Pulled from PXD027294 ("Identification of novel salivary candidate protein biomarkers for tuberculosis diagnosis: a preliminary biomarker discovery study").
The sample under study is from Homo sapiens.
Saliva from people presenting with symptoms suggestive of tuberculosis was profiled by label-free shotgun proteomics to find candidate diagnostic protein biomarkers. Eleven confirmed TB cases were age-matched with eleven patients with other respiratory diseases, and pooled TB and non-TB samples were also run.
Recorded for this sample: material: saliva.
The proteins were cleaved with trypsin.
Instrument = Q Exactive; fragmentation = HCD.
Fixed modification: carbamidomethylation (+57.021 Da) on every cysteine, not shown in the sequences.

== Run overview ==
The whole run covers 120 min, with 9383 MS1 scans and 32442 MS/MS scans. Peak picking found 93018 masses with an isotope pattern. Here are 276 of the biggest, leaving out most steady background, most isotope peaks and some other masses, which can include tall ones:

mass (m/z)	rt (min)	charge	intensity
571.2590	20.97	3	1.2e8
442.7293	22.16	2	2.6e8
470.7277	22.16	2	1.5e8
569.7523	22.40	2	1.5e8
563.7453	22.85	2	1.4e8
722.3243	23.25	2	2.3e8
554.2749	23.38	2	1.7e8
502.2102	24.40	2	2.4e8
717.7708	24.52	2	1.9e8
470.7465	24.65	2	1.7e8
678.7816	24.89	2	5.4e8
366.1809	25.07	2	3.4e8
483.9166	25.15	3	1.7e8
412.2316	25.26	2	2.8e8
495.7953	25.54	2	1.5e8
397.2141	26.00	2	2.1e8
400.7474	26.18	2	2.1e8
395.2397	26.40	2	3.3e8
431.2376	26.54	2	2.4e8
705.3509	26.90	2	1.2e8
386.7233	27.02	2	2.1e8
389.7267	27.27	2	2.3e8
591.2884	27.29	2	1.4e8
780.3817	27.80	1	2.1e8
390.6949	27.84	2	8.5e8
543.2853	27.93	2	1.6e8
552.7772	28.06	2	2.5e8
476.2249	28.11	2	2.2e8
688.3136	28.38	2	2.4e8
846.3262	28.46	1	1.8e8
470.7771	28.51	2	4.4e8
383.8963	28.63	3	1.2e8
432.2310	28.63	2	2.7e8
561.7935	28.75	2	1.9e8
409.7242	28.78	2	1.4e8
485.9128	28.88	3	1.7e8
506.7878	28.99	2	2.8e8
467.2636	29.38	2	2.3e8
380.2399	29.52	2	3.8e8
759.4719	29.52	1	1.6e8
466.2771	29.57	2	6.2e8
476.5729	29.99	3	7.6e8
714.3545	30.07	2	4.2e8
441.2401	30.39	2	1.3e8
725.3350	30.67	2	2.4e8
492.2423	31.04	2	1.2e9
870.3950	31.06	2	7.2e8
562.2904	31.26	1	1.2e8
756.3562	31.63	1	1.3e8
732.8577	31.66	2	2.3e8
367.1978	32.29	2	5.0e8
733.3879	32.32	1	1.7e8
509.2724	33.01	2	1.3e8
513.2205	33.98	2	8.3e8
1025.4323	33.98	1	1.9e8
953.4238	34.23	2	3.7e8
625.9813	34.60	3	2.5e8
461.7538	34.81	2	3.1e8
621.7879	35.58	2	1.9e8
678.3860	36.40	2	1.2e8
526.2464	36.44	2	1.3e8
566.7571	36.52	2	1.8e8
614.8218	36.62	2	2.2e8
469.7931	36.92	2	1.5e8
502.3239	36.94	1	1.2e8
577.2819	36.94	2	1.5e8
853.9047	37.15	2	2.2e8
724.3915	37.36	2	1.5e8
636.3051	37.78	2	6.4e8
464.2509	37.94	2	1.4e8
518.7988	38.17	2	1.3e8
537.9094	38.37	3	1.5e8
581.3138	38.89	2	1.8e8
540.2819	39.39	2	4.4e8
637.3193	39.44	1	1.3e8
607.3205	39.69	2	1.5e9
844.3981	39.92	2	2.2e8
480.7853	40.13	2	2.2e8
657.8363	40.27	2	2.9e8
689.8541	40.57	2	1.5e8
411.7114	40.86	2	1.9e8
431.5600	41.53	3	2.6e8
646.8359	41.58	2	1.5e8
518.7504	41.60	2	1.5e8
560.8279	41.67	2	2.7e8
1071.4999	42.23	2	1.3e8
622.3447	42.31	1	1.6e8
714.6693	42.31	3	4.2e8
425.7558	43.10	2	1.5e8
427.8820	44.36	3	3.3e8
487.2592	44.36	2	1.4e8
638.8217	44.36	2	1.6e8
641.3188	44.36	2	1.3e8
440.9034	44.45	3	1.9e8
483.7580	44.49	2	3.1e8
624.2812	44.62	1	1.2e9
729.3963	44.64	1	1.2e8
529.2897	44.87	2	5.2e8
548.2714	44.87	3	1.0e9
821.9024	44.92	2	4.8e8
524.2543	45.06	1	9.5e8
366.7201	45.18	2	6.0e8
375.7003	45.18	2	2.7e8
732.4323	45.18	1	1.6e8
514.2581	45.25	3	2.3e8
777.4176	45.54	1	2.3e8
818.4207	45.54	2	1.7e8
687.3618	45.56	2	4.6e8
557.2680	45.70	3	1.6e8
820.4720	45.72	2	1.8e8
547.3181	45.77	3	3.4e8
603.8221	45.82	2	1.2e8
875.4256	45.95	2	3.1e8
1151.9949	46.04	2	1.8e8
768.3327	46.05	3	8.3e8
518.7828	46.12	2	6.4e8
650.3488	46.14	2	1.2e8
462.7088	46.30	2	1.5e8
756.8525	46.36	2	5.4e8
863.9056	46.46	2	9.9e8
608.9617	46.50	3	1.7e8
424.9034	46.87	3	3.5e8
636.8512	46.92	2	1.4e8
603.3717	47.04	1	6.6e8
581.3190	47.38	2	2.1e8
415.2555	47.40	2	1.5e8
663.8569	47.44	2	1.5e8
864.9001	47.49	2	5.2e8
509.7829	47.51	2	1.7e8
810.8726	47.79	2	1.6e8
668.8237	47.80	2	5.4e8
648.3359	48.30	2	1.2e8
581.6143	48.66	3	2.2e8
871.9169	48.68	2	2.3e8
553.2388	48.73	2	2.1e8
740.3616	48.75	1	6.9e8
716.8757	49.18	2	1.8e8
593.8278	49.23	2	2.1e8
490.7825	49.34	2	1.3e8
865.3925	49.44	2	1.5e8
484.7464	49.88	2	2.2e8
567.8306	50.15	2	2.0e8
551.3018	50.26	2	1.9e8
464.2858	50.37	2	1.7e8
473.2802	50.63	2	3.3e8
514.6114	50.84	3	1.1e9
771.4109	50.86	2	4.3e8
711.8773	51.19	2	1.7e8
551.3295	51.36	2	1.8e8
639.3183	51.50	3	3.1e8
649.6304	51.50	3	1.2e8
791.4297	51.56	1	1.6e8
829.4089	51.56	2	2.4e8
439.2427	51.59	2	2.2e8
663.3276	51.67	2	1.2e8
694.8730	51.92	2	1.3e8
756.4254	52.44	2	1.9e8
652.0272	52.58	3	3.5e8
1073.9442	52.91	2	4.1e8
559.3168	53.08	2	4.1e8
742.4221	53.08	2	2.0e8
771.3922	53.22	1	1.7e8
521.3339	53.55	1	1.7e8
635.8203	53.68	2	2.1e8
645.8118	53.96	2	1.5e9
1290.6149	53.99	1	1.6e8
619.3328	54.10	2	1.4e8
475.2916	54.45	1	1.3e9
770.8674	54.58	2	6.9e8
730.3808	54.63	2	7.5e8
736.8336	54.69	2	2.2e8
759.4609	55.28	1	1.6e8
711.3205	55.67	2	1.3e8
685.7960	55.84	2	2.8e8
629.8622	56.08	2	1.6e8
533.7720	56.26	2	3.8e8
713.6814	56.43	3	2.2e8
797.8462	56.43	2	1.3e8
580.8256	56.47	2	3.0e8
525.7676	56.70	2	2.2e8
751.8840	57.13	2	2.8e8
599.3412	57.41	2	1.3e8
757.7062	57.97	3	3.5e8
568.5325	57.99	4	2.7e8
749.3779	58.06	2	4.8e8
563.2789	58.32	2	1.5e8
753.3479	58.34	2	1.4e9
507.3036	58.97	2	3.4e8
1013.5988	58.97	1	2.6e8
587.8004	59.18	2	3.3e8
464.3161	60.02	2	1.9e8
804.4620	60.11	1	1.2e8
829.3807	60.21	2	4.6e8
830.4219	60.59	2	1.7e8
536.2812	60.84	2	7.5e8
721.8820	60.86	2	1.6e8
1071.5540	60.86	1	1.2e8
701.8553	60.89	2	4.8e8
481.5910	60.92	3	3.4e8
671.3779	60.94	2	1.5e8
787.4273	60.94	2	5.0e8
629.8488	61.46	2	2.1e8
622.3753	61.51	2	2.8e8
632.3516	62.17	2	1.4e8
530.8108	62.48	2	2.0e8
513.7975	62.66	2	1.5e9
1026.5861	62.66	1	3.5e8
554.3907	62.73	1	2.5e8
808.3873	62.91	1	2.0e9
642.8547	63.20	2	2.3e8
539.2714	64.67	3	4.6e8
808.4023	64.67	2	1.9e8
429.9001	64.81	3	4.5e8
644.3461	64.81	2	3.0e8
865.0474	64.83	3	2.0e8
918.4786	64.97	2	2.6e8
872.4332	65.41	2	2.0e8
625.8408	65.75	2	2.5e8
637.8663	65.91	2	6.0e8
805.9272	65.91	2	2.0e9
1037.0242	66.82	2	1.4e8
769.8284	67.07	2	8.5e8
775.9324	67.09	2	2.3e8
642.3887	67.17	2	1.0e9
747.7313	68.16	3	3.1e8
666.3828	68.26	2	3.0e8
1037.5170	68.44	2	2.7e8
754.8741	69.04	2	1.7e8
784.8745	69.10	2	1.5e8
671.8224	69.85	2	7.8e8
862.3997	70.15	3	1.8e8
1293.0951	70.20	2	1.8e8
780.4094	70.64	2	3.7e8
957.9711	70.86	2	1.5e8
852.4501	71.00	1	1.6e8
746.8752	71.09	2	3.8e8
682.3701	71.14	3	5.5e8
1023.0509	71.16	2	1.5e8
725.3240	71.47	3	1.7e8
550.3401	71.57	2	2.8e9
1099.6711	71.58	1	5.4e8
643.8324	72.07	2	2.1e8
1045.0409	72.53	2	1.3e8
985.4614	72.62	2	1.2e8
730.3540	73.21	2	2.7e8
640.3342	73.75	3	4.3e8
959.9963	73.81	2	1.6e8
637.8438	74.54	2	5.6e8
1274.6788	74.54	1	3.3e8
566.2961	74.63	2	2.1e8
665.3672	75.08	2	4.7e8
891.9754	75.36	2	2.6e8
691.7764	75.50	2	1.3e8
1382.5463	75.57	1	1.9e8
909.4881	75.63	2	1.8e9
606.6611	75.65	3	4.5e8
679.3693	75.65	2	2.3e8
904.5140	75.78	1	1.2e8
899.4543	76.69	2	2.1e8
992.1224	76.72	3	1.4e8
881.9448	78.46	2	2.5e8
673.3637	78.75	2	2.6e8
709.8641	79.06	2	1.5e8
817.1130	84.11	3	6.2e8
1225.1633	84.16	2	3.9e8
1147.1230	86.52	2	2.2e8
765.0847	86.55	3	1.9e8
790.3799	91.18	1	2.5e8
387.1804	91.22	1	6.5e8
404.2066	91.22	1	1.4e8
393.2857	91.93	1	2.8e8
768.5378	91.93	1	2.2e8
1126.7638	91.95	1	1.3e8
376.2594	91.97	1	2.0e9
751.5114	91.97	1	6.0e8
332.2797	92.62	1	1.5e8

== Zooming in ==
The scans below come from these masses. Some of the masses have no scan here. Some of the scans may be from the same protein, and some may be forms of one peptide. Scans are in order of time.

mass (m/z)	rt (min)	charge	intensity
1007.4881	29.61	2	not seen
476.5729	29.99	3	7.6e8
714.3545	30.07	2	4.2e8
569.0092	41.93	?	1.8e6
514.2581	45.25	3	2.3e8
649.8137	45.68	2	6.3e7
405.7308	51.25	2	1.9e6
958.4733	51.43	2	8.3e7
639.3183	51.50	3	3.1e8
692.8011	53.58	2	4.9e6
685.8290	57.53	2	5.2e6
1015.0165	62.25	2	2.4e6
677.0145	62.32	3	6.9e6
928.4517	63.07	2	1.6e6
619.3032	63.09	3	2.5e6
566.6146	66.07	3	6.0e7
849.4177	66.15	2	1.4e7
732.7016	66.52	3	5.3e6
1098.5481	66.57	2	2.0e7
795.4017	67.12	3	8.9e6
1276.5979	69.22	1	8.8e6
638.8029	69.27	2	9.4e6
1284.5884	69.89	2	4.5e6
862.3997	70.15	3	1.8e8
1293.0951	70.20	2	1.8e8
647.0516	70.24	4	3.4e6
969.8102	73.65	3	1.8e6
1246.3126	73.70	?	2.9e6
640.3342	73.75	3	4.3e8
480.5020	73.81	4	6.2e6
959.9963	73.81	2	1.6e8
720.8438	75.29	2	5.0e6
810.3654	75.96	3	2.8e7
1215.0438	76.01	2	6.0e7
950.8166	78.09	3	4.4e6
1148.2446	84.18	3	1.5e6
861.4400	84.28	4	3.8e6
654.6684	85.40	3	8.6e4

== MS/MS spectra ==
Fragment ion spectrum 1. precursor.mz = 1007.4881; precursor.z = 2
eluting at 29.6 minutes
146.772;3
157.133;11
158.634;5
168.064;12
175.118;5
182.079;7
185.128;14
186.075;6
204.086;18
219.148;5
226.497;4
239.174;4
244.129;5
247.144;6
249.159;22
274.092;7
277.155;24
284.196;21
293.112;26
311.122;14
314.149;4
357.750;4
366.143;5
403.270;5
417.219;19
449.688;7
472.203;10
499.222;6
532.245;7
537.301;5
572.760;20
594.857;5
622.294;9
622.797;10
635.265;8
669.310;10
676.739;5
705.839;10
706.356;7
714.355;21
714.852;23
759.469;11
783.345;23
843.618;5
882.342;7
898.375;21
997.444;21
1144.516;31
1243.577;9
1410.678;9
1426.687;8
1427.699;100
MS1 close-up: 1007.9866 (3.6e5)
Best hit: MPSDRALVFVDNHDNQR 0.90
Source protein: Alpha-amylase 1A (AMY1A, P0DUB6) (or a close relative)
Fragment assignments: 157.133 internal AL-CO, 175.118 y1, 185.128 internal AL, 219.148 internal VF-CO, 247.144 internal VF, 284.196 internal ALV, 417.219 y3, 499.222 y8^2, 532.245 y4, 572.760 y9^2, 622.294 y10^2, 622.797 y10^2 13C, 669.310 y5, 705.839 y12-NH3^2, 714.355 y12^2, 714.852 y12^2 13C, 783.345 y6, 898.375 y7, 997.444 y8, 1144.516 y9, 1243.577 y10, 1410.678 y12-NH3, 1427.699 y12

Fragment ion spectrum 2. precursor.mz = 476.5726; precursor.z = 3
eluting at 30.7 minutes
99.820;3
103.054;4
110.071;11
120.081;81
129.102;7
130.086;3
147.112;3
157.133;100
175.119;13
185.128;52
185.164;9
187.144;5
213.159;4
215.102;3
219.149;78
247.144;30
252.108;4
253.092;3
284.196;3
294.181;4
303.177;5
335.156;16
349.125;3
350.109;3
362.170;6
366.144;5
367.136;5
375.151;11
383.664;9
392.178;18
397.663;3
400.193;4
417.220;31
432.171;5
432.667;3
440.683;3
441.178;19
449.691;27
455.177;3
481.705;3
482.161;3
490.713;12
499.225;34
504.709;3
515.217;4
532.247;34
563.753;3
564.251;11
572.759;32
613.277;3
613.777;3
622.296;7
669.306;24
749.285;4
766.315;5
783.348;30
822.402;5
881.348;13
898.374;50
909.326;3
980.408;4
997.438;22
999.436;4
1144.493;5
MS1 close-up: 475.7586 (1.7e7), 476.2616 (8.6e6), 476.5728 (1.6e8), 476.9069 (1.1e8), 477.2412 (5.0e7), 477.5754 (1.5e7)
Relative to scan 1, this peptide measures about 586.27 Da lighter. The peaks in common include that scan's y4, y5, y6, y7, y8, y8^2, y9^2 and y10^2.
Best hit: ALVFVDNHDNQR 0.99
Source protein: Alpha-amylase 1A (AMY1A, P0DUB6) (or a close relative)
Fragment assignments: 110.071 Imm-H, 120.081 Imm-F, 157.133 a2, 175.119 y1, 185.128 b2, 185.164 internal LV-CO, 213.159 internal LV, 215.102 internal VD, 219.149 internal VF-CO, 247.144 internal VF, 252.108 internal NH, 253.092 internal HD, 284.196 b3, 303.177 y2, 335.156 y5^2, 362.170 internal FVD, 367.136 internal DNH, 383.664 y6-NH3^2, 392.178 y6^2, 400.193 y3-NH3, 417.220 y3, 440.683 y7-H2O^2, 441.178 y7-NH3^2, 449.691 y7^2, 482.161 internal DNHD, 490.713 y8-NH3^2, 499.225 y8^2, 515.217 y4-NH3, 532.247 y4, 563.753 y9-H2O^2, 564.251 y9-NH3^2, 572.759 y9^2, 613.777 y10-NH3^2, 622.296 y10^2, 669.306 y5, 766.315 y6-NH3, 783.348 y6, 881.348 y7-NH3, 898.374 y7, 980.408 y8-NH3, 997.438 y8

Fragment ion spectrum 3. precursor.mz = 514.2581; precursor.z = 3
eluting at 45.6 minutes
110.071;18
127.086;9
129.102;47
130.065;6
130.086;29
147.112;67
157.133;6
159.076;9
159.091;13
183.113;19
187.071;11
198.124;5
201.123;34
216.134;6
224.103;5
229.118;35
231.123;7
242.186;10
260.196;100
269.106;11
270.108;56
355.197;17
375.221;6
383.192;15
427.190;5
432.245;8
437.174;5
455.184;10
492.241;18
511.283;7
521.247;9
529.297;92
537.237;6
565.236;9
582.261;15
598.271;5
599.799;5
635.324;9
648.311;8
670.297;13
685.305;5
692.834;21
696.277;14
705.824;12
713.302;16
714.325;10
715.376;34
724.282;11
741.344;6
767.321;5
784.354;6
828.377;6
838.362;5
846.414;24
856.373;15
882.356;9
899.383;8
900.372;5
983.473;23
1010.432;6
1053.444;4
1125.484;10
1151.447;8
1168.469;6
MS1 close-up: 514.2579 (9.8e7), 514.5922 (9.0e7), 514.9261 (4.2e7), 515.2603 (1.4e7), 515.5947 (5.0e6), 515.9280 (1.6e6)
Best hit: [+43.0058]-LDASKHMWPGDIK 0.35; [+43.0058]-IDASKHMWPGDIK 0.35; LDASK[+43.0058]HMWPGDIK 0.15
Source protein: Alpha-amylase 1A (AMY1A, P0DUB6) (or a close relative)
Fragment assignments (best match): 110.071 Imm-H, 129.102 a1, 130.086 y1-NH3, 147.112 y1, 159.076 internal AS, 159.091 Imm-W, 187.071 internal DA, 198.124 internal SK-H2O, 201.123 internal DI-CO, 216.134 internal SK, 229.118 internal DI, 242.186 y2-H2O, 260.196 y2, 269.106 internal HM, 270.108 internal PGD, 375.221 y3, 383.192 internal PGDI, 432.245 y4, 455.184 internal HMW, 492.241 y8^2, 511.283 y5-H2O, 529.297 y5, 599.799 y10^2, 635.324 y11^2, 692.834 y12^2, 715.376 y6, 846.414 y7, 983.473 y8

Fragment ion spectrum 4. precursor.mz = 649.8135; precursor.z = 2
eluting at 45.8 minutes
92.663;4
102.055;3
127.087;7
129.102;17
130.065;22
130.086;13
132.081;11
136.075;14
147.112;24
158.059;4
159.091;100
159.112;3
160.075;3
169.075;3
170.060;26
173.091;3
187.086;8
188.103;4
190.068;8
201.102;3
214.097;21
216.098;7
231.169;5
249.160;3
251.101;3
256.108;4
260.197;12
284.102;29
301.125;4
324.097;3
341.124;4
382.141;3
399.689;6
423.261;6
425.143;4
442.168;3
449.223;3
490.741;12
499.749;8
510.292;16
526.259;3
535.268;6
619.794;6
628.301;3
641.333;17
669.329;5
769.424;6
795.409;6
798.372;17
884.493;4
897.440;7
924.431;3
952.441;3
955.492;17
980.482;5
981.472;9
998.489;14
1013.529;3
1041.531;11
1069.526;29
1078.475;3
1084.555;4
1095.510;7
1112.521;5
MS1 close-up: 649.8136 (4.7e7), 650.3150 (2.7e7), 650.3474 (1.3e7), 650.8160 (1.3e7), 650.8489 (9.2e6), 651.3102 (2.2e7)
Best hit: WNGEK[+43.0058]MSYLK 0.70
Source protein: Alpha-amylase 1A (AMY1A, P0DUB6) (or a close relative), if the peptide is right
Fragment assignments: 102.055 Imm-E, 129.102 y1-H2O, 130.086 y1-NH3, 136.075 Imm-Y, 147.112 y1, 159.091 Imm-W, 251.101 internal SY, 260.197 y2, 284.102 b2-NH3, 301.125 b2, 341.124 b3-NH3, 382.141 internal MSY, 423.261 y3, 490.741 y8-H2O^2, 499.749 y8^2, 510.292 y4, 641.333 y5, 795.409 y6-NH3, 980.482 y8-H2O, 981.472 y8-NH3, 998.489 y8, 1095.510 y9-NH3, 1112.521 y9

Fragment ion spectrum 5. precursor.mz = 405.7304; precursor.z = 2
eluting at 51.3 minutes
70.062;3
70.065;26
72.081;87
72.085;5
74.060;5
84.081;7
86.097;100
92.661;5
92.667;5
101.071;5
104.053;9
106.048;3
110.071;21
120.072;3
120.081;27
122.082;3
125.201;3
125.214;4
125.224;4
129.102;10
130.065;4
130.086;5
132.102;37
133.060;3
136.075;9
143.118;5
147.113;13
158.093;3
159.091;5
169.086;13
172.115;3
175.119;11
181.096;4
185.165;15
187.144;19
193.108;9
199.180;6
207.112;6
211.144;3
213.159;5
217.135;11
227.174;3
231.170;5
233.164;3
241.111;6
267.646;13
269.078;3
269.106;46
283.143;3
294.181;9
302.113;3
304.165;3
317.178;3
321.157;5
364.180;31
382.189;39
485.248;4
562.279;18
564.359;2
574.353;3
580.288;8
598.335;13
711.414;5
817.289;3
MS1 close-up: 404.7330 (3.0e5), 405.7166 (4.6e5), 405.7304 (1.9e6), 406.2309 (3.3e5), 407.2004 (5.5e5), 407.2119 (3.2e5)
Best hit: HMLPTVL 0.80
Source protein: Serine/threonine-protein phosphatase 2A 65 kDa regulatory subunit A alpha isoform (PPP2R1A, P30153), if the peptide is right
Fragment assignments: 70.065 Imm-P, 72.081 Imm-V, 74.060 Imm-T, 86.097 Imm-L/I, 104.053 Imm-M, 110.071 Imm-H, 132.102 y1, 211.144 internal LP, 213.159 y2-H2O, 231.170 y2, 241.111 a2, 269.106 b2, 364.180 b3-H2O, 382.189 b3, 562.279 b5-H2O, 580.288 b5

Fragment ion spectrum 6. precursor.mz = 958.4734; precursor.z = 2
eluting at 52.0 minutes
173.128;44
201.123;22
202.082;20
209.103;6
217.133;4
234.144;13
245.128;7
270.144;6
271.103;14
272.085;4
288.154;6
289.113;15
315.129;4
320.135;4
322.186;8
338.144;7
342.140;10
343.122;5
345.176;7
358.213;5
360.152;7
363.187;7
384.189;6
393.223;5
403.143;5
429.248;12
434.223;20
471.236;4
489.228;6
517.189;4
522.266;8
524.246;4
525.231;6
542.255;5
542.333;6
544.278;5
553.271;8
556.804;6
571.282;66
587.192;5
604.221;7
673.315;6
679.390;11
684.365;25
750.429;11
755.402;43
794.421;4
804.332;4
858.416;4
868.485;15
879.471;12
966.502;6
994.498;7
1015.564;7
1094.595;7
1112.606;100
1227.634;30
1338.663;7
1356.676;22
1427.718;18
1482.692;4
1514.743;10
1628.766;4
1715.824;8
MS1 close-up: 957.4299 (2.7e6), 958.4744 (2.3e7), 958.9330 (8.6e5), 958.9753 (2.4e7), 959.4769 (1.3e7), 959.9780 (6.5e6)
Best hit: SISNSAEDPFIAIHAESK 0.99
Source protein: Alpha-amylase 1A (AMY1A, P0DUB6) (or a close relative)
Fragment assignments: 173.128 a2, 201.123 b2, 202.082 internal SN, 209.103 internal HA, 217.133 internal PF-CO, 234.144 y2, 245.128 internal PF, 270.144 b3-H2O, 271.103 internal SNS-H2O, 288.154 b3, 289.113 internal SNS, 320.135 internal HAE-H2O, 322.186 internal AIH, 338.144 internal HAE, 345.176 y3-H2O, 358.213 internal PFI, 360.152 internal DPF, 363.187 y3, 384.189 b4-H2O, 393.223 internal AIHA, 403.143 internal SAED, 429.248 internal PFIA, 434.223 y4, 489.228 b5, 542.255 b6-H2O, 542.333 internal PFIAI, 553.271 y5-H2O, 556.804 y10^2, 571.282 y5, 679.390 internal PFIAIH, 684.365 y6, 755.402 y7, 804.332 b8, 858.416 y16^2, 868.485 y8, 1094.595 y10-H2O, 1112.606 y10, 1227.634 y11, 1338.663 y12-H2O, 1356.676 y12, 1427.718 y13, 1514.743 y14, 1715.824 y16

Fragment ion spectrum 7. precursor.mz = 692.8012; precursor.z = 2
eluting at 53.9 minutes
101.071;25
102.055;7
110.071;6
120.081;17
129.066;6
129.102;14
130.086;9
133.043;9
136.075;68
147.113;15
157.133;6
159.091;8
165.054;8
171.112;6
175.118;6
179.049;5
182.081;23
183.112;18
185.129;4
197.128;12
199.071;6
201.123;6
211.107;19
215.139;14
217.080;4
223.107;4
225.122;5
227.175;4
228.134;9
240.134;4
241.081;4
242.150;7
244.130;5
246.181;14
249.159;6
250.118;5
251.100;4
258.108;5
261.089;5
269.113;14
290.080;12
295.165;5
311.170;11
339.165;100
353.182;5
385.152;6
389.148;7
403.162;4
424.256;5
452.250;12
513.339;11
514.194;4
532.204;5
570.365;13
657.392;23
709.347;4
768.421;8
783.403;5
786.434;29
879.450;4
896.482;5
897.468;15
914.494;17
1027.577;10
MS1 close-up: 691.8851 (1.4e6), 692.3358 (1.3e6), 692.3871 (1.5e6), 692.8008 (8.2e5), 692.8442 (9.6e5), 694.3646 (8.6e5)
Best hit: unidentified

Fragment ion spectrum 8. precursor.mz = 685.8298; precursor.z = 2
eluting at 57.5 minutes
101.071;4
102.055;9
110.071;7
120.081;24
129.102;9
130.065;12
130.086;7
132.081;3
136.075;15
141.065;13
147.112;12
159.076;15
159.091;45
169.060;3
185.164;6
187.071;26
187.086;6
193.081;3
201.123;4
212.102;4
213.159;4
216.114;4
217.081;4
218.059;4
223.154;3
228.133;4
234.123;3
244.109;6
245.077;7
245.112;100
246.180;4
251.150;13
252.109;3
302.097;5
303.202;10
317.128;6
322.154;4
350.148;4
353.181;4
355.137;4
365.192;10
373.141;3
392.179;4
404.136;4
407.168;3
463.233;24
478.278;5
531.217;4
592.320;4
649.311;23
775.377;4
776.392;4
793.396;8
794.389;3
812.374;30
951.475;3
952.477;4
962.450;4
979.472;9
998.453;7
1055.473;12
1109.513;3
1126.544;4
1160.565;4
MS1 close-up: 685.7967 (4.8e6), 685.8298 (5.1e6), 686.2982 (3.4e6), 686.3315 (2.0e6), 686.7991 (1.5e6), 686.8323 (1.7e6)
Best hit: LHNLNSNWFPE 0.99
Source protein: Alpha-amylase 1A (AMY1A, P0DUB6)
Fragment assignments: 102.055 Imm-E, 110.071 Imm-H, 120.081 Imm-F, 159.091 Imm-W, 223.154 a2, 228.133 internal NL, 245.112 y2, 251.150 b2, 252.109 internal HN, 365.192 b3, 392.179 y3, 478.278 b4, 592.320 b5, 775.377 b7-H2O, 793.396 b7, 951.475 a8, 952.477 a8 13C, 962.450 b8-NH3, 979.472 b8, 1109.513 b9-NH3, 1126.544 b9

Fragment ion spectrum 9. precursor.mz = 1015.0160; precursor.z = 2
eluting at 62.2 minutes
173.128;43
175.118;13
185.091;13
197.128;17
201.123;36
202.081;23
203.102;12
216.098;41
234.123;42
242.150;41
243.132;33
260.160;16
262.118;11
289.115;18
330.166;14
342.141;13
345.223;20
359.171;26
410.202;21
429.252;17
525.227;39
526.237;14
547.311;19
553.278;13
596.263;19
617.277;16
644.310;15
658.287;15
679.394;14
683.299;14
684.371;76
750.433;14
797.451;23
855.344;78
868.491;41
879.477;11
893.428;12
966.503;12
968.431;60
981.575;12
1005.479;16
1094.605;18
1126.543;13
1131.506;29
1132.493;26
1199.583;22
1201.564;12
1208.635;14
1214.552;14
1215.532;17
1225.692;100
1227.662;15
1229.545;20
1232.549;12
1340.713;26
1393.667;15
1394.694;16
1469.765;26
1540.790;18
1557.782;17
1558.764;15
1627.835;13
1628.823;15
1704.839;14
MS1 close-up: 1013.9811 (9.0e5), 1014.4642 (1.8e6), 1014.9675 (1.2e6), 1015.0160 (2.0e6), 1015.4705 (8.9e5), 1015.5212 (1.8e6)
Against scan 6, the neutral mass is about 113.09 Da heavier. The peaks in common include scan 6's b2. Shifted by that mass: scan 6's y4 to 547.311 (y5 here), y5 to 684.371 (y6 here), y6 to 797.451 (y7 here), y7 to 868.491 (y8 here), y8 to 981.575 (y9 here).
Best hit: SISNSAEDPFIAIHAESKL 0.99
Source protein: Alpha-amylase 1A (AMY1A, P0DUB6) (or a close relative)
Fragment assignments: 173.128 a2, 201.123 b2, 260.160 a3, 289.115 internal SNS, 429.252 internal PFIA, 547.311 y5, 679.394 internal PFIAIH, 684.371 y6, 797.451 y7, 868.491 y8, 981.575 y9, 1214.552 b12-H2O, 1225.692 y11, 1340.713 y12, 1469.765 y13, 1540.790 y14, 1627.835 y15

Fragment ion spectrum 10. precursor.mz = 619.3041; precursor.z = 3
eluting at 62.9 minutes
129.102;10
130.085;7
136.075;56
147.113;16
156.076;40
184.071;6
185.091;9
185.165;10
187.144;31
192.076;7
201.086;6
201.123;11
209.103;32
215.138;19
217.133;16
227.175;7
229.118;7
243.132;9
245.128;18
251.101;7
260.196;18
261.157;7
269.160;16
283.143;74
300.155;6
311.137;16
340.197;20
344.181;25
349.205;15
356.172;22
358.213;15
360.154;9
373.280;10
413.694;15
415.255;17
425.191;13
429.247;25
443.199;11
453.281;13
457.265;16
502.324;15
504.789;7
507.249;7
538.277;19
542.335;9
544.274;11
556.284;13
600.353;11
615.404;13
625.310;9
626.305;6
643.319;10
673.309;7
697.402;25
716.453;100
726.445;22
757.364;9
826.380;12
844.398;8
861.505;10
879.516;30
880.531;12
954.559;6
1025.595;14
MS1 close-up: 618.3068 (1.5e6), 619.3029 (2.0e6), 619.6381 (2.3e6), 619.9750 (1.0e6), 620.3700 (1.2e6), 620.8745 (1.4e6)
Best hit: AHFSISNSAEDPFIAIH 0.99
Source protein: Alpha-amylase 1A (AMY1A, P0DUB6) (or a close relative)
Fragment assignments: 156.076 y1, 209.103 b2, 269.160 y2, 340.197 y3, 349.205 y6^2, 356.172 b3, 358.213 internal PFI, 360.154 internal DPF, 413.694 b8-H2O^2, 425.191 b4-H2O, 429.247 internal PFIA, 443.199 b4, 453.281 y4, 538.277 b5-H2O, 542.335 internal PFIAI, 556.284 b5, 600.353 y5, 625.310 b6-H2O, 643.319 b6, 697.402 y6, 757.364 b7, 826.380 b8-H2O, 844.398 b8

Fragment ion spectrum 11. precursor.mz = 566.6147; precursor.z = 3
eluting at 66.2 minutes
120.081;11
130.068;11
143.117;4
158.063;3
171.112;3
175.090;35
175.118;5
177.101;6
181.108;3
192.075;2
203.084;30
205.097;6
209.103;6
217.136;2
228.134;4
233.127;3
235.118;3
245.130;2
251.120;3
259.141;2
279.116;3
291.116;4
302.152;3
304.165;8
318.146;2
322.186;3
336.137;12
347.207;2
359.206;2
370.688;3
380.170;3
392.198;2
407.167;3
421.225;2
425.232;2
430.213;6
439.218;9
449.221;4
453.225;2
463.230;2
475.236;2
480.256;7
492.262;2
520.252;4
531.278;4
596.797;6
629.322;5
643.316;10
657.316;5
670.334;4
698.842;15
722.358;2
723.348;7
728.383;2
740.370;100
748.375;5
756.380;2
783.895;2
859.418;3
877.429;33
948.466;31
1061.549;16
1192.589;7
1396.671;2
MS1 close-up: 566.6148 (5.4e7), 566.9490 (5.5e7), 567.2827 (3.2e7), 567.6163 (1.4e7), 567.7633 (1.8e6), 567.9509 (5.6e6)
Best hit: MAVGFMLAHPYGFTR 0.99
Source protein: Alpha-amylase 1A (AMY1A, P0DUB6) (or a close relative)
Fragment assignments: 120.081 Imm-F, 143.117 internal AV-CO, 171.112 internal AV, 175.090 a2, 175.118 y1, 177.101 internal GF-CO, 181.108 internal AH-CO, 203.084 b2, 205.097 internal GF, 209.103 internal AH, 217.136 internal ML-CO, 228.134 internal AVG, 235.118 internal HP, 245.130 internal ML, 251.120 internal FM-CO, 259.141 y2-NH3, 279.116 internal FM, 302.152 b3, 304.165 internal VGF, 318.146 internal PYG, 322.186 internal LAH, 336.137 internal GFM, 370.688 y6^2, 392.198 internal FML, 430.213 y7-H2O^2, 439.218 y7^2, 449.221 internal GFML, 453.225 internal MLAH, 463.230 y4-NH3, 480.256 y4, 531.278 y9^2, 596.797 y10^2, 643.316 y5, 670.334 y11^2, 698.842 y12^2, 722.358 y6-H2O, 723.348 y6-NH3, 740.370 y6, 748.375 y13^2, 783.895 y14^2, 859.418 y7-H2O, 877.429 y7, 948.466 y8, 1061.549 y9, 1192.589 y10, 1396.671 y12

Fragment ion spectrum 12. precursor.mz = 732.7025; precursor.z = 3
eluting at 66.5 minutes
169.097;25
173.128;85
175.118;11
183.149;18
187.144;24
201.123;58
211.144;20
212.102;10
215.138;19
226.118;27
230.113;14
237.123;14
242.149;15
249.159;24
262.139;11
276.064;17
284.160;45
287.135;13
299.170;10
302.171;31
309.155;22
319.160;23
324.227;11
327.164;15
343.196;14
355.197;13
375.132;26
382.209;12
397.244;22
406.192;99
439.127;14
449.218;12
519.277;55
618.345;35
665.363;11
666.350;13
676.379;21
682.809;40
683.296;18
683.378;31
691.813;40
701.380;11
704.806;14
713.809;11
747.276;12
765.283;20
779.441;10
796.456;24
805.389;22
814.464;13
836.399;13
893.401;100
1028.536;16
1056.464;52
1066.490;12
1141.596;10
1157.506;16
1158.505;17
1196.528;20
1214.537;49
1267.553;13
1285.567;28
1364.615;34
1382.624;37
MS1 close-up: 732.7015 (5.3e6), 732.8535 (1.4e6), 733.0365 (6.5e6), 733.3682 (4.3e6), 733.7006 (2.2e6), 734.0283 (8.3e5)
Best hit: SLTLQTGLPAGTYCDVISGDK 0.99
Source protein: Alpha-amylase 1A (AMY1A, P0DUB6) (or a close relative)
Fragment assignments: 169.097 internal PA, 173.128 a2, 183.149 internal LP-CO, 187.144 internal LT-CO, 201.123 b2, 211.144 internal LP, 212.102 internal QT-H2O, 215.138 internal LT, 226.118 internal PAG, 230.113 internal QT, 242.149 internal LQ, 262.139 y2, 276.064 internal CD, 284.160 b3-H2O, 287.135 internal QTG, 302.171 b3, 319.160 y3, 327.164 internal PAGT, 343.196 internal TLQ, 375.132 internal CDV, 397.244 b4-H2O, 406.192 y4, 439.127 internal YCD, 519.277 y5, 618.345 y6, 682.809 y13-H2O^2, 683.296 y13-NH3^2, 683.378 b7-H2O, 691.813 y13^2, 701.380 b7, 796.456 b8-H2O, 814.464 b8, 893.401 y8, 1056.464 y9, 1157.506 y10, 1158.505 y10 13C, 1196.528 y11-H2O, 1214.537 y11, 1267.553 y12-H2O, 1285.567 y12, 1364.615 y13-H2O, 1382.624 y13

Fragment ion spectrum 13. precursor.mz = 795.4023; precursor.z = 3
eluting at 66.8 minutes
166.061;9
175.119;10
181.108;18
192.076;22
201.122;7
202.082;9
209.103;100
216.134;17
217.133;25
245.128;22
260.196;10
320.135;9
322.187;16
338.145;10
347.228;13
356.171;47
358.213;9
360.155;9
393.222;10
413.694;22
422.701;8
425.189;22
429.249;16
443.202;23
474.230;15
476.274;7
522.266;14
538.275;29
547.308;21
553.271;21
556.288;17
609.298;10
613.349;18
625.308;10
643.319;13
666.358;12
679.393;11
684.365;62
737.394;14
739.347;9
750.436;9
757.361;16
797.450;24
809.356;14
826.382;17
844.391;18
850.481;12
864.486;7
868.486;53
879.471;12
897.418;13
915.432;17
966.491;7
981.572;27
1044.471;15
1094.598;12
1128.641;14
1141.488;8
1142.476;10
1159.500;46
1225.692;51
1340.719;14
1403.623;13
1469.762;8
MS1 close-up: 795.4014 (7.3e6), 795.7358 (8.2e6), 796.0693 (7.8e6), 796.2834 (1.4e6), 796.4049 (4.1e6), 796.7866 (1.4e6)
Against scan 9, this peptide measures about 355.17 Da heavier. The peaks in common include that scan's y5, y6, y7, y8, y9, y11, y12 and y13. Moved by the same mass: that scan's b2 to 556.288 (b5 here).
Best hit: AHFSISNSAEDPFIAIHAESKL 0.99
Source protein: Alpha-amylase 1A (AMY1A, P0DUB6) (or a close relative)
Fragment assignments: 181.108 a2, 201.122 internal SI, 202.082 internal SN, 209.103 b2, 216.134 internal SK, 217.133 internal PF-CO, 245.128 internal PF, 260.196 y2, 320.135 internal HAE-H2O, 322.187 internal AIH, 338.145 internal HAE, 347.228 y3, 356.171 b3, 358.213 internal PFI, 360.155 internal DPF, 393.222 internal AIHA, 413.694 b8-H2O^2, 422.701 b8^2, 425.189 b4-H2O, 429.249 internal PFIA, 443.202 b4, 476.274 y4, 538.275 b5-H2O, 547.308 y5, 556.288 b5, 613.349 y11^2, 625.308 b6-H2O, 643.319 b6, 666.358 y6-H2O, 679.393 internal PFIAIH, 684.365 y6, 739.347 b7-H2O, 757.361 b7, 797.450 y7, 826.382 b8-H2O, 844.391 b8, 850.481 y8-H2O, 868.486 y8, 897.418 b9-H2O, 915.432 b9, 981.572 y9, 1044.471 b10, 1128.641 y10, 1141.488 b11-H2O, 1142.476 b11-NH3, 1159.500 b11, 1225.692 y11, 1340.719 y12, 1403.623 b13, 1469.762 y13

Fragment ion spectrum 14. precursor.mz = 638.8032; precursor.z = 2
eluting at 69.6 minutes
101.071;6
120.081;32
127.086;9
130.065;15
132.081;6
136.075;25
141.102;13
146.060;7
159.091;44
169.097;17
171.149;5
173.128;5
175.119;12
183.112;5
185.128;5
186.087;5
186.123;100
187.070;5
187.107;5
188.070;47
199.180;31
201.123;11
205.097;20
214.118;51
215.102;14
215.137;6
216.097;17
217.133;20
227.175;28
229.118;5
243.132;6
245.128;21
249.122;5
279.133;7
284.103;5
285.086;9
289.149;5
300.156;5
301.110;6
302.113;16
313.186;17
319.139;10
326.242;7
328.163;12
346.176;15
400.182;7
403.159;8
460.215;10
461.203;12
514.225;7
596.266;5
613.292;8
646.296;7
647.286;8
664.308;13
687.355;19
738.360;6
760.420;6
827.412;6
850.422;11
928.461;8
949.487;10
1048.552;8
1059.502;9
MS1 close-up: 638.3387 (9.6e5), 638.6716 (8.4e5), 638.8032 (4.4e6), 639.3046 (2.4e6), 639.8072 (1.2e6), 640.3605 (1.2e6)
Best hit: NVVDGQPFTNW 0.99
Source protein: Alpha-amylase 1A (AMY1A, P0DUB6) (or a close relative)
Fragment assignments: 101.071 Imm-Q, 120.081 Imm-F, 159.091 Imm-W, 186.123 a2, 205.097 y1, 214.118 b2, 302.113 y2-NH3, 313.186 b3, 319.139 y2, 328.163 internal PFT-H2O, 346.176 internal PFT, 400.182 internal VDGQ, 403.159 y3-NH3, 460.215 internal PFTN, 596.266 b6-NH3, 613.292 b6, 646.296 y5-H2O, 647.286 y5-NH3, 664.308 y5

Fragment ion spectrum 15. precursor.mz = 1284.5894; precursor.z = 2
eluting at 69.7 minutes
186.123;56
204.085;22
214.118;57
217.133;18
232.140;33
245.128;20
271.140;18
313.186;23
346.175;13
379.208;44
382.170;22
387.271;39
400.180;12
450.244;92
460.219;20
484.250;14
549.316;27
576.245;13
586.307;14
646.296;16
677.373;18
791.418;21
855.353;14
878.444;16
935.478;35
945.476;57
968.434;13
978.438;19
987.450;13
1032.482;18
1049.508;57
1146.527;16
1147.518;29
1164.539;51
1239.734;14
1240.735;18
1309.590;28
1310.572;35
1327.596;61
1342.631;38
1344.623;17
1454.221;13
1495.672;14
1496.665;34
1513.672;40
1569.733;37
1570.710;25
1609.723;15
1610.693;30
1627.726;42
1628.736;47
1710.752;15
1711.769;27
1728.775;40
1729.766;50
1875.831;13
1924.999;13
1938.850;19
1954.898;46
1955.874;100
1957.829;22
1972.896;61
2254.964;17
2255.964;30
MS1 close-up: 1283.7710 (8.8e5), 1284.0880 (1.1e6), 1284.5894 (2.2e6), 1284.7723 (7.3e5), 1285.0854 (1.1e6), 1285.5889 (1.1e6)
Best hit: unidentified

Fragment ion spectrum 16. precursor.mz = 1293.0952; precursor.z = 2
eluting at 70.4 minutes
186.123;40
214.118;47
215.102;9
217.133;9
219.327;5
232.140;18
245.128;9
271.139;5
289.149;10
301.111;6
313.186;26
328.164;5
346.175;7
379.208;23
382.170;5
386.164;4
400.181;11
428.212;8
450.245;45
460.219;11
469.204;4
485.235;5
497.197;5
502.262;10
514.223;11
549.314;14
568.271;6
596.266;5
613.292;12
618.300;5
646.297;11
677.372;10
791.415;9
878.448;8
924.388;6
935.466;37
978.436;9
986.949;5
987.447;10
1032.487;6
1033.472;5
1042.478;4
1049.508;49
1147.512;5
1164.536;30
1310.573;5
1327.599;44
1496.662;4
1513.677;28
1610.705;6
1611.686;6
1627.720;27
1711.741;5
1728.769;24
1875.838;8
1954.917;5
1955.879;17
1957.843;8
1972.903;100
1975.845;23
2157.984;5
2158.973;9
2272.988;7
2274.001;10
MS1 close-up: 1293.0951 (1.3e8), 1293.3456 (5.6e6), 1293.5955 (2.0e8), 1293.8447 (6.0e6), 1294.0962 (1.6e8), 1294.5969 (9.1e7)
Against scan 14, this peptide measures about 1308.58 Da heavier. The peaks in common include scan 14's b2, b3 and b6. Shifted by that mass: that scan's y1 to 1513.677 (y13 here), y2 to 1627.720 (y14 here), y5 to 1972.903 (y17 here).
Best hit: NVVDGQPFTNWYDNGSNQVAFGR 0.99
Source protein: Alpha-amylase 1A (AMY1A, P0DUB6) (or a close relative)
Fragment assignments: 186.123 a2, 214.118 b2, 215.102 internal VD, 217.133 internal PF-CO, 232.140 y2, 245.128 internal PF, 301.111 internal DGQ, 313.186 b3, 328.164 internal PFT-H2O, 346.175 internal PFT, 379.208 y3, 400.181 internal VDGQ, 428.212 b4, 450.245 y4, 460.219 internal PFTN, 485.235 b5, 549.314 y5, 596.266 b6-NH3, 613.292 b6, 646.297 internal PFTNW, 677.372 y6, 791.415 y7, 878.448 y8, 935.466 y9, 978.436 y17-NH3^2, 986.949 y17^2, 987.447 y17^2 13C, 1032.487 y10-NH3, 1049.508 y10, 1147.512 y11-NH3, 1164.536 y11, 1310.573 y12-NH3, 1327.599 y12, 1496.662 y13-NH3, 1513.677 y13, 1610.705 y14-NH3, 1627.720 y14, 1711.741 y15-NH3, 1728.769 y15, 1875.838 y16, 1972.903 y17, 2157.984 y19, 2158.973 y19 13C, 2272.988 y20, 2274.001 y20 13C

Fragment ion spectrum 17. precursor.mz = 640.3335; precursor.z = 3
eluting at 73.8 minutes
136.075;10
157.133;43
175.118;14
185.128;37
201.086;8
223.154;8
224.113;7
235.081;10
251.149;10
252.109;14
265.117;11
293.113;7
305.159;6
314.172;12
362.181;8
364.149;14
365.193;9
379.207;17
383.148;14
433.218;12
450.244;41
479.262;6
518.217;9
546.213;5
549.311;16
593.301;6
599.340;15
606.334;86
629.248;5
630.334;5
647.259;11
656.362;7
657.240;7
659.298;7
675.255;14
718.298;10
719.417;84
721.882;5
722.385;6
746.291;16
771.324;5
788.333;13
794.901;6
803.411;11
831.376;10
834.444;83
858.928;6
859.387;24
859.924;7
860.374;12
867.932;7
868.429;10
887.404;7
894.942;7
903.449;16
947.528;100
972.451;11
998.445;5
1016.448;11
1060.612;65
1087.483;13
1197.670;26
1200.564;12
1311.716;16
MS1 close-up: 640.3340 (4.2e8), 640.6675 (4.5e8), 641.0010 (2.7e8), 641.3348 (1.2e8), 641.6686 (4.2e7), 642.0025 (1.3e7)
Best hit: IAEYMNHLIDIGVAGFR 0.99
Source protein: Alpha-amylase 1A (AMY1A, P0DUB6) (or a close relative)
Fragment assignments: 136.075 Imm-Y, 157.133 a2, 175.118 y1, 185.128 b2, 201.086 internal AE, 223.154 internal HL-CO, 224.113 internal NH-CO, 251.149 internal HL, 252.109 internal NH, 265.117 internal EY-CO, 293.113 internal EY, 305.159 y2-NH3, 314.172 b3, 362.181 y3-NH3, 364.149 internal AEY, 365.193 internal NHL, 379.207 y3, 383.148 internal MNH, 433.218 y4-NH3, 450.244 y4, 479.262 internal HLID, 546.213 internal YMNH, 549.311 y5, 599.340 y11^2, 606.334 y6, 656.362 y12^2, 719.417 y7, 721.882 y13^2, 722.385 y13^2 13C, 794.901 y14-NH3^2, 803.411 y14^2, 834.444 y8, 858.928 y15-H2O^2, 867.932 y15^2, 868.429 y15^2 13C, 894.942 y16-NH3^2, 903.449 y16^2, 947.528 y9, 972.451 b8, 1060.612 y10, 1197.670 y11, 1200.564 b10, 1311.716 y12

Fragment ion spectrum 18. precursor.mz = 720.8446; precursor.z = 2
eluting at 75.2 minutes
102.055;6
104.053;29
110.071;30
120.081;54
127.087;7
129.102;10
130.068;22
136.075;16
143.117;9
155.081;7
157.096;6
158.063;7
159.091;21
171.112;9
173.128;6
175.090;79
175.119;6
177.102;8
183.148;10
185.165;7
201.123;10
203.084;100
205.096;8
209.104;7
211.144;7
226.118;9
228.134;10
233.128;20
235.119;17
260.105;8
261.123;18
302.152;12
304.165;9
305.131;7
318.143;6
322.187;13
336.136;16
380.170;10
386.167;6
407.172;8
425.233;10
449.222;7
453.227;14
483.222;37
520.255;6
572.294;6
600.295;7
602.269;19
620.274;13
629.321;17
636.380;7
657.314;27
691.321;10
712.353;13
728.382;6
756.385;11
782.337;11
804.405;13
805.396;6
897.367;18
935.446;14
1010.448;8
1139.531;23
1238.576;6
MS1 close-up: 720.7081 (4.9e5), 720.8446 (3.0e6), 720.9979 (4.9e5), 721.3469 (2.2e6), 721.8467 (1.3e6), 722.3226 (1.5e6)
Against scan 11, this peptide measures about 257.15 Da lighter. Shared peaks include scan 11's b2 and b3. Shifted by that mass: that scan's y5 to 386.167 (y3 here), y6 to 483.222 (y4 here), y7 to 620.274 (y5 here), y8 to 691.321 (y6 here), y9 to 804.405 (y7 here).
Best hit: MAVGFMLAHPYGF 0.99
Source protein: Alpha-amylase 1A (AMY1A, P0DUB6) (or a close relative)
Fragment assignments: 104.053 Imm-M, 110.071 Imm-H, 120.081 Imm-F, 129.102 internal VG-CO, 136.075 Imm-Y, 143.117 internal AV-CO, 157.096 internal VG, 171.112 internal AV, 175.090 a2, 203.084 b2, 205.096 y2-H2O, 209.104 internal AH, 228.134 internal AVG, 233.128 internal PY-CO, 235.119 internal HP, 261.123 internal PY, 302.152 b3, 304.165 internal VGF, 318.143 internal PYG, 322.187 internal LAH, 336.136 internal GFM, 386.167 y3, 449.222 internal GFML, 453.227 internal MLAH, 483.222 y4, 620.274 y5, 691.321 y6, 804.405 y7, 935.446 y8, 1139.531 y10

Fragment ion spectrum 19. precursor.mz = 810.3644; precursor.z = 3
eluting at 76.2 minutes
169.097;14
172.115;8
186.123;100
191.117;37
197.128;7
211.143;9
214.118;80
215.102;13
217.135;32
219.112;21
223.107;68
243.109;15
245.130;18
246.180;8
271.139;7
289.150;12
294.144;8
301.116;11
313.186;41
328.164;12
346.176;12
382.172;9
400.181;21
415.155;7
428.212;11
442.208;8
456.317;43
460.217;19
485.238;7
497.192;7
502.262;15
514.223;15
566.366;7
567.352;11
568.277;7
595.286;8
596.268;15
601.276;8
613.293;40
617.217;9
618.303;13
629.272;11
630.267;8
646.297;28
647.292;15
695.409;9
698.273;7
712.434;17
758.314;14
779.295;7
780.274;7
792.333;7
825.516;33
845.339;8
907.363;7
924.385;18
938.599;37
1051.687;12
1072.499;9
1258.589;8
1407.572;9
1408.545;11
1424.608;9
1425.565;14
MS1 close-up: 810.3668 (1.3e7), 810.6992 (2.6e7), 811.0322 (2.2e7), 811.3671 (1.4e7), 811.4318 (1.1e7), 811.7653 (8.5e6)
Relative to scan 16, the neutral mass is about 156.10 Da lighter. Shared peaks include that scan's b2, b3, b4, b5 and b6. Moved by the same mass: that scan's y3 to 223.107 (y2 here), y4 to 294.144 (y3 here).
Best hit: NVVDGQPFTNWYDNGSNQVAFG 0.90
Source protein: Alpha-amylase 1A (AMY1A, P0DUB6) (or a close relative)
Fragment assignments: 186.123 a2, 214.118 b2, 223.107 y2, 294.144 y3, 301.116 internal DGQ, 313.186 b3, 328.164 internal PFT-H2O, 346.176 internal PFT, 400.181 internal VDGQ, 428.212 b4, 460.217 internal PFTN, 485.238 b5, 595.286 b6-H2O, 596.268 b6-NH3, 613.293 b6, 646.297 internal PFTNW, 1072.499 b10, 1258.589 b11

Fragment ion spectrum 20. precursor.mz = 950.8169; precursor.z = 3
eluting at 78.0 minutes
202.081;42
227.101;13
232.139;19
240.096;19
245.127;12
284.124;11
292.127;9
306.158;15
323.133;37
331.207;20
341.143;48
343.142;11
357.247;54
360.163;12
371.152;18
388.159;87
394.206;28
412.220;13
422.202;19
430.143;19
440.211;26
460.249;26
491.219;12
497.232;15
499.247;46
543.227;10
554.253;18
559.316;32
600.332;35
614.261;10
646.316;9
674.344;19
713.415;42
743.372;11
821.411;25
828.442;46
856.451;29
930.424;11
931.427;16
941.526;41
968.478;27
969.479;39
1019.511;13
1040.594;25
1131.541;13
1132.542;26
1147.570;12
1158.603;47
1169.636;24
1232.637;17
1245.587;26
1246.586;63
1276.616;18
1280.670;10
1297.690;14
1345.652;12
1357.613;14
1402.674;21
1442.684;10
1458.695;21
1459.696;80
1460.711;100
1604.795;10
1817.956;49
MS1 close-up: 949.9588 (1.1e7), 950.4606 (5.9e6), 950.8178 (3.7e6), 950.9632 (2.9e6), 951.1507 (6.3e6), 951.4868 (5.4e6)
Best hit: SNWFPEGSKPFIYQEVIDLGGEPIK 0.99
Source protein: Alpha-amylase 1A (AMY1A, P0DUB6)
Fragment assignments: 202.081 b2, 284.124 internal PEG, 341.143 internal GGEP, 357.247 y3, 360.163 a3, 371.152 internal PEGS, 388.159 b3, 460.249 internal SKPF, 499.247 internal PEGSK, 600.332 y6, 713.415 y7, 828.442 y8, 941.526 y9, 1040.594 y10, 1158.603 y21^2, 1169.636 y11, 1280.670 y12-NH3, 1297.690 y12, 1817.956 y16

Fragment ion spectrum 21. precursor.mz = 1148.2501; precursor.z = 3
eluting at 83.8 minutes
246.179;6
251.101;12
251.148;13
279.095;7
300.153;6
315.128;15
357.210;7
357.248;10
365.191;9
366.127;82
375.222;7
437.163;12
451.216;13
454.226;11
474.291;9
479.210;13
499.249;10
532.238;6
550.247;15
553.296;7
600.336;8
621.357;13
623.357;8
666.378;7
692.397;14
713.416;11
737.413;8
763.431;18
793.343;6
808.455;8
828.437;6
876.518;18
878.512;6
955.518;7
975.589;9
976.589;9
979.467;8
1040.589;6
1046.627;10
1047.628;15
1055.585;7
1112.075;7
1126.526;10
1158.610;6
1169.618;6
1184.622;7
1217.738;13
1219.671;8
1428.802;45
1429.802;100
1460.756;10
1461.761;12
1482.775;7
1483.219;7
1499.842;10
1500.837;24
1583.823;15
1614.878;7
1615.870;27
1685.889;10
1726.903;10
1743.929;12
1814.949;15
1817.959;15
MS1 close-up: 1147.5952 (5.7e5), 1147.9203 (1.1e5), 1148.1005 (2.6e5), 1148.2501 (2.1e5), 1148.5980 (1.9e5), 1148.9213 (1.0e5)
Best hit: LHNLNSNWFPEGSKPFIYQEVIDLGGEPIK at M+1 0.75
Source protein: Alpha-amylase 1A (AMY1A, P0DUB6), if the peptide is right
Fragment assignments: 251.148 b2, 357.210 y7^2, 357.248 y3, 365.191 b3, 600.336 y6, 713.416 y7, 828.437 y8, 979.467 b8, 1040.589 y10, 1126.526 b9, 1158.610 y21^2, 1169.618 y11, 1460.756 y13, 1461.761 y13 13C, 1817.959 y16

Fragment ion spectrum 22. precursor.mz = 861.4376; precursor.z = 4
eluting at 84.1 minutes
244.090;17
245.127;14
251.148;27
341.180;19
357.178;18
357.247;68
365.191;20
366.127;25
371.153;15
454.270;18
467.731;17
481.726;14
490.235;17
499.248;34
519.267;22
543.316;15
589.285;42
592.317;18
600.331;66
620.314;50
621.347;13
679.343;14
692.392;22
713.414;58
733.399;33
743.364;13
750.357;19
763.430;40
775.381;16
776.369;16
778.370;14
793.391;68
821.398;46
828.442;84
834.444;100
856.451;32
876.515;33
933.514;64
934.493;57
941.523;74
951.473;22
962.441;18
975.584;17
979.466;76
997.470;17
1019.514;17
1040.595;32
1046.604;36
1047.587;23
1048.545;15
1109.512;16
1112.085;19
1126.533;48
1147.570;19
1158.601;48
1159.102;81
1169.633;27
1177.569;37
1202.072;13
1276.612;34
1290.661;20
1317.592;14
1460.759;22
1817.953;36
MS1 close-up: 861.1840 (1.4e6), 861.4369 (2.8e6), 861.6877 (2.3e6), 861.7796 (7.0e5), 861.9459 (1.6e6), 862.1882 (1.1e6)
Best hit: LHNLNSNWFPEGSKPFIYQEVIDLGGEPIK at M+1 0.50; LHNLNSNWFPEGSKPFIYQ[+0.9840]EVIDLGGEPIK 0.15
Source protein: Alpha-amylase 1A (AMY1A, P0DUB6), if the peptide is right
Fragment assignments (best match): 244.090 internal GGE, 245.127 internal FP, 251.148 b2, 357.247 y3, 365.191 b3, 371.153 internal PEGS, 481.726 b8-NH3^2, 490.235 b8^2, 499.248 internal PEGSK, 592.317 b5, 600.331 y6, 679.343 b6, 713.414 y7, 775.381 b7-H2O, 776.369 b7-NH3, 778.370 internal PFIYQE, 793.391 b7, 828.442 y8, 941.523 y9, 951.473 a8, 962.441 b8-NH3, 979.466 b8, 1040.595 y10, 1109.512 b9-NH3, 1126.533 b9, 1158.601 y21^2, 1159.102 y21^2 13C, 1169.633 y11, 1460.759 y13, 1817.953 y16

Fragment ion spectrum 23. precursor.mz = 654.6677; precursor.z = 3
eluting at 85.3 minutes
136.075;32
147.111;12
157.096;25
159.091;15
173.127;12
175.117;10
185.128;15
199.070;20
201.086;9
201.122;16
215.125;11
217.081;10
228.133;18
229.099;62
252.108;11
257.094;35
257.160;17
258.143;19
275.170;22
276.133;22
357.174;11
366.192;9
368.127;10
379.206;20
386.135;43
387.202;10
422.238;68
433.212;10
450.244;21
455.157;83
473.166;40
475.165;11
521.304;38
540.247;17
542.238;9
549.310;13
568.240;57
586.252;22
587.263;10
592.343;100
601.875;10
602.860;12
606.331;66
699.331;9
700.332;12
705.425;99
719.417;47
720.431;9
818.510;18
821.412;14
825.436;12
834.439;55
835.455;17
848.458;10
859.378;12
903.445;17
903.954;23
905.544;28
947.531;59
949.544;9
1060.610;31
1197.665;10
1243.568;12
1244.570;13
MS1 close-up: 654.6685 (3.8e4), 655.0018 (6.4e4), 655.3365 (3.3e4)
Against scan 17, this peptide measures about 43.00 Da heavier. Shared peaks include scan 17's y5, y6, y7, y8, y9, y10, y11 and y16^2. Shifted by that mass: that scan's b2 to 228.133, b3 to 357.174, b10 to 1243.568.
Best hit: [+43.0058]-IAEYMNHLIDIGVAGFR 0.85
Source protein: Alpha-amylase 1A (AMY1A, P0DUB6) (or a close relative)
Fragment assignments: 136.075 Imm-Y, 157.096 b1, 175.117 y1, 228.133 b2, 276.133 internal AGF, 357.174 b3, 379.206 y3, 433.212 y4-NH3, 450.244 y4, 549.310 y5, 606.331 y6, 719.417 y7, 834.439 y8, 903.445 y16^2, 903.954 y16^2 13C, 947.531 y9, 1060.610 y10, 1197.665 y11, 1243.568 b10, 1244.570 b10 13C

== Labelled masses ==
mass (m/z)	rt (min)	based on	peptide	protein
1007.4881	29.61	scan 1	MPSDRALVFVDNHDNQR	AMY1A (or a close relative)
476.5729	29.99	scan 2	ALVFVDNHDNQR	AMY1A (or a close relative)
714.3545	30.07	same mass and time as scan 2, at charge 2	ALVFVDNHDNQR	AMY1A (or a close relative)
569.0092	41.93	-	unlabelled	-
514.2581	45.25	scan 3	[+43.0058]-LDASKHMWPGDIK (site uncertain)	AMY1A (or a close relative)
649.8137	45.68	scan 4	WNGEK[+43.0058]MSYLK (uncertain)	AMY1A (or a close relative), if the peptide is right
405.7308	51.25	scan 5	HMLPTVL (uncertain)	PPP2R1A, if the peptide is right
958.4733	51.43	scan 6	SISNSAEDPFIAIHAESK	AMY1A (or a close relative)
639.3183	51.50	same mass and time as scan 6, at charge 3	SISNSAEDPFIAIHAESK	AMY1A (or a close relative)
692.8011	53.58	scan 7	unlabelled	-
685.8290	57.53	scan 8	LHNLNSNWFPE	AMY1A
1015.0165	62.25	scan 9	SISNSAEDPFIAIHAESKL	AMY1A (or a close relative)
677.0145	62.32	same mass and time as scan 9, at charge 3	SISNSAEDPFIAIHAESKL	AMY1A (or a close relative)
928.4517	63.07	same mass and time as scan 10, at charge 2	AHFSISNSAEDPFIAIH	AMY1A (or a close relative)
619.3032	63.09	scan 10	AHFSISNSAEDPFIAIH	AMY1A (or a close relative)
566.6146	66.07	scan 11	MAVGFMLAHPYGFTR	AMY1A (or a close relative)
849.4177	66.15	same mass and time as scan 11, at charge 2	MAVGFMLAHPYGFTR	AMY1A (or a close relative)
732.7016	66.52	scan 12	SLTLQTGLPAGTYCDVISGDK	AMY1A (or a close relative)
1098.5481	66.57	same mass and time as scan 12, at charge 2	SLTLQTGLPAGTYCDVISGDK	AMY1A (or a close relative)
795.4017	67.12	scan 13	AHFSISNSAEDPFIAIHAESKL	AMY1A (or a close relative)
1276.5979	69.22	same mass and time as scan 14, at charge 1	NVVDGQPFTNW	AMY1A (or a close relative)
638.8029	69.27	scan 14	NVVDGQPFTNW	AMY1A (or a close relative)
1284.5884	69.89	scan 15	unlabelled	-
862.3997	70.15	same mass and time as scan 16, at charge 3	NVVDGQPFTNWYDNGSNQVAFGR	AMY1A (or a close relative)
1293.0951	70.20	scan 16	NVVDGQPFTNWYDNGSNQVAFGR	AMY1A (or a close relative)
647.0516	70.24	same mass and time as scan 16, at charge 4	NVVDGQPFTNWYDNGSNQVAFGR	AMY1A (or a close relative)
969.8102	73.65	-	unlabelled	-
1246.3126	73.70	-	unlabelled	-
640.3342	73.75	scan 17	IAEYMNHLIDIGVAGFR	AMY1A (or a close relative)
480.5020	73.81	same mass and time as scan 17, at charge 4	IAEYMNHLIDIGVAGFR	AMY1A (or a close relative)
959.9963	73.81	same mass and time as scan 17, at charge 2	IAEYMNHLIDIGVAGFR	AMY1A (or a close relative)
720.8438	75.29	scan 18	MAVGFMLAHPYGF	AMY1A (or a close relative)
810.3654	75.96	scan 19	NVVDGQPFTNWYDNGSNQVAFG	AMY1A (or a close relative)
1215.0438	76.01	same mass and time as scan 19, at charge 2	NVVDGQPFTNWYDNGSNQVAFG	AMY1A (or a close relative)
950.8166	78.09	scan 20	SNWFPEGSKPFIYQEVIDLGGEPIK	AMY1A
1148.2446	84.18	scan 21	LHNLNSNWFPEGSKPFIYQEVIDLGGEPIK at M+1 (uncertain)	AMY1A, if the peptide is right
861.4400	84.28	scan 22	LHNLNSNWFPEGSKPFIYQEVIDLGGEPIK at M+1 (only a guess)	AMY1A, if the peptide is right
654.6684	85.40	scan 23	[+43.0058]-IAEYMNHLIDIGVAGFR	AMY1A (or a close relative)

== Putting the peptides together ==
- Scans 1, 2, 3, 6, 8, 9, 10, 11, 12, 13, 14, 16, 17, 18, 19, 20 and 23: 16 peptides of Alpha-amylase 1A (AMY1A, P0DUB6). These scans cover residues 194-223, 229-258, 302-318, 338-352, 414-436, 452-472 and 490-511 of its 511 residues. 14 of the peptides could also come from a close relative. Scans 4, 21 and 22 may belong here too.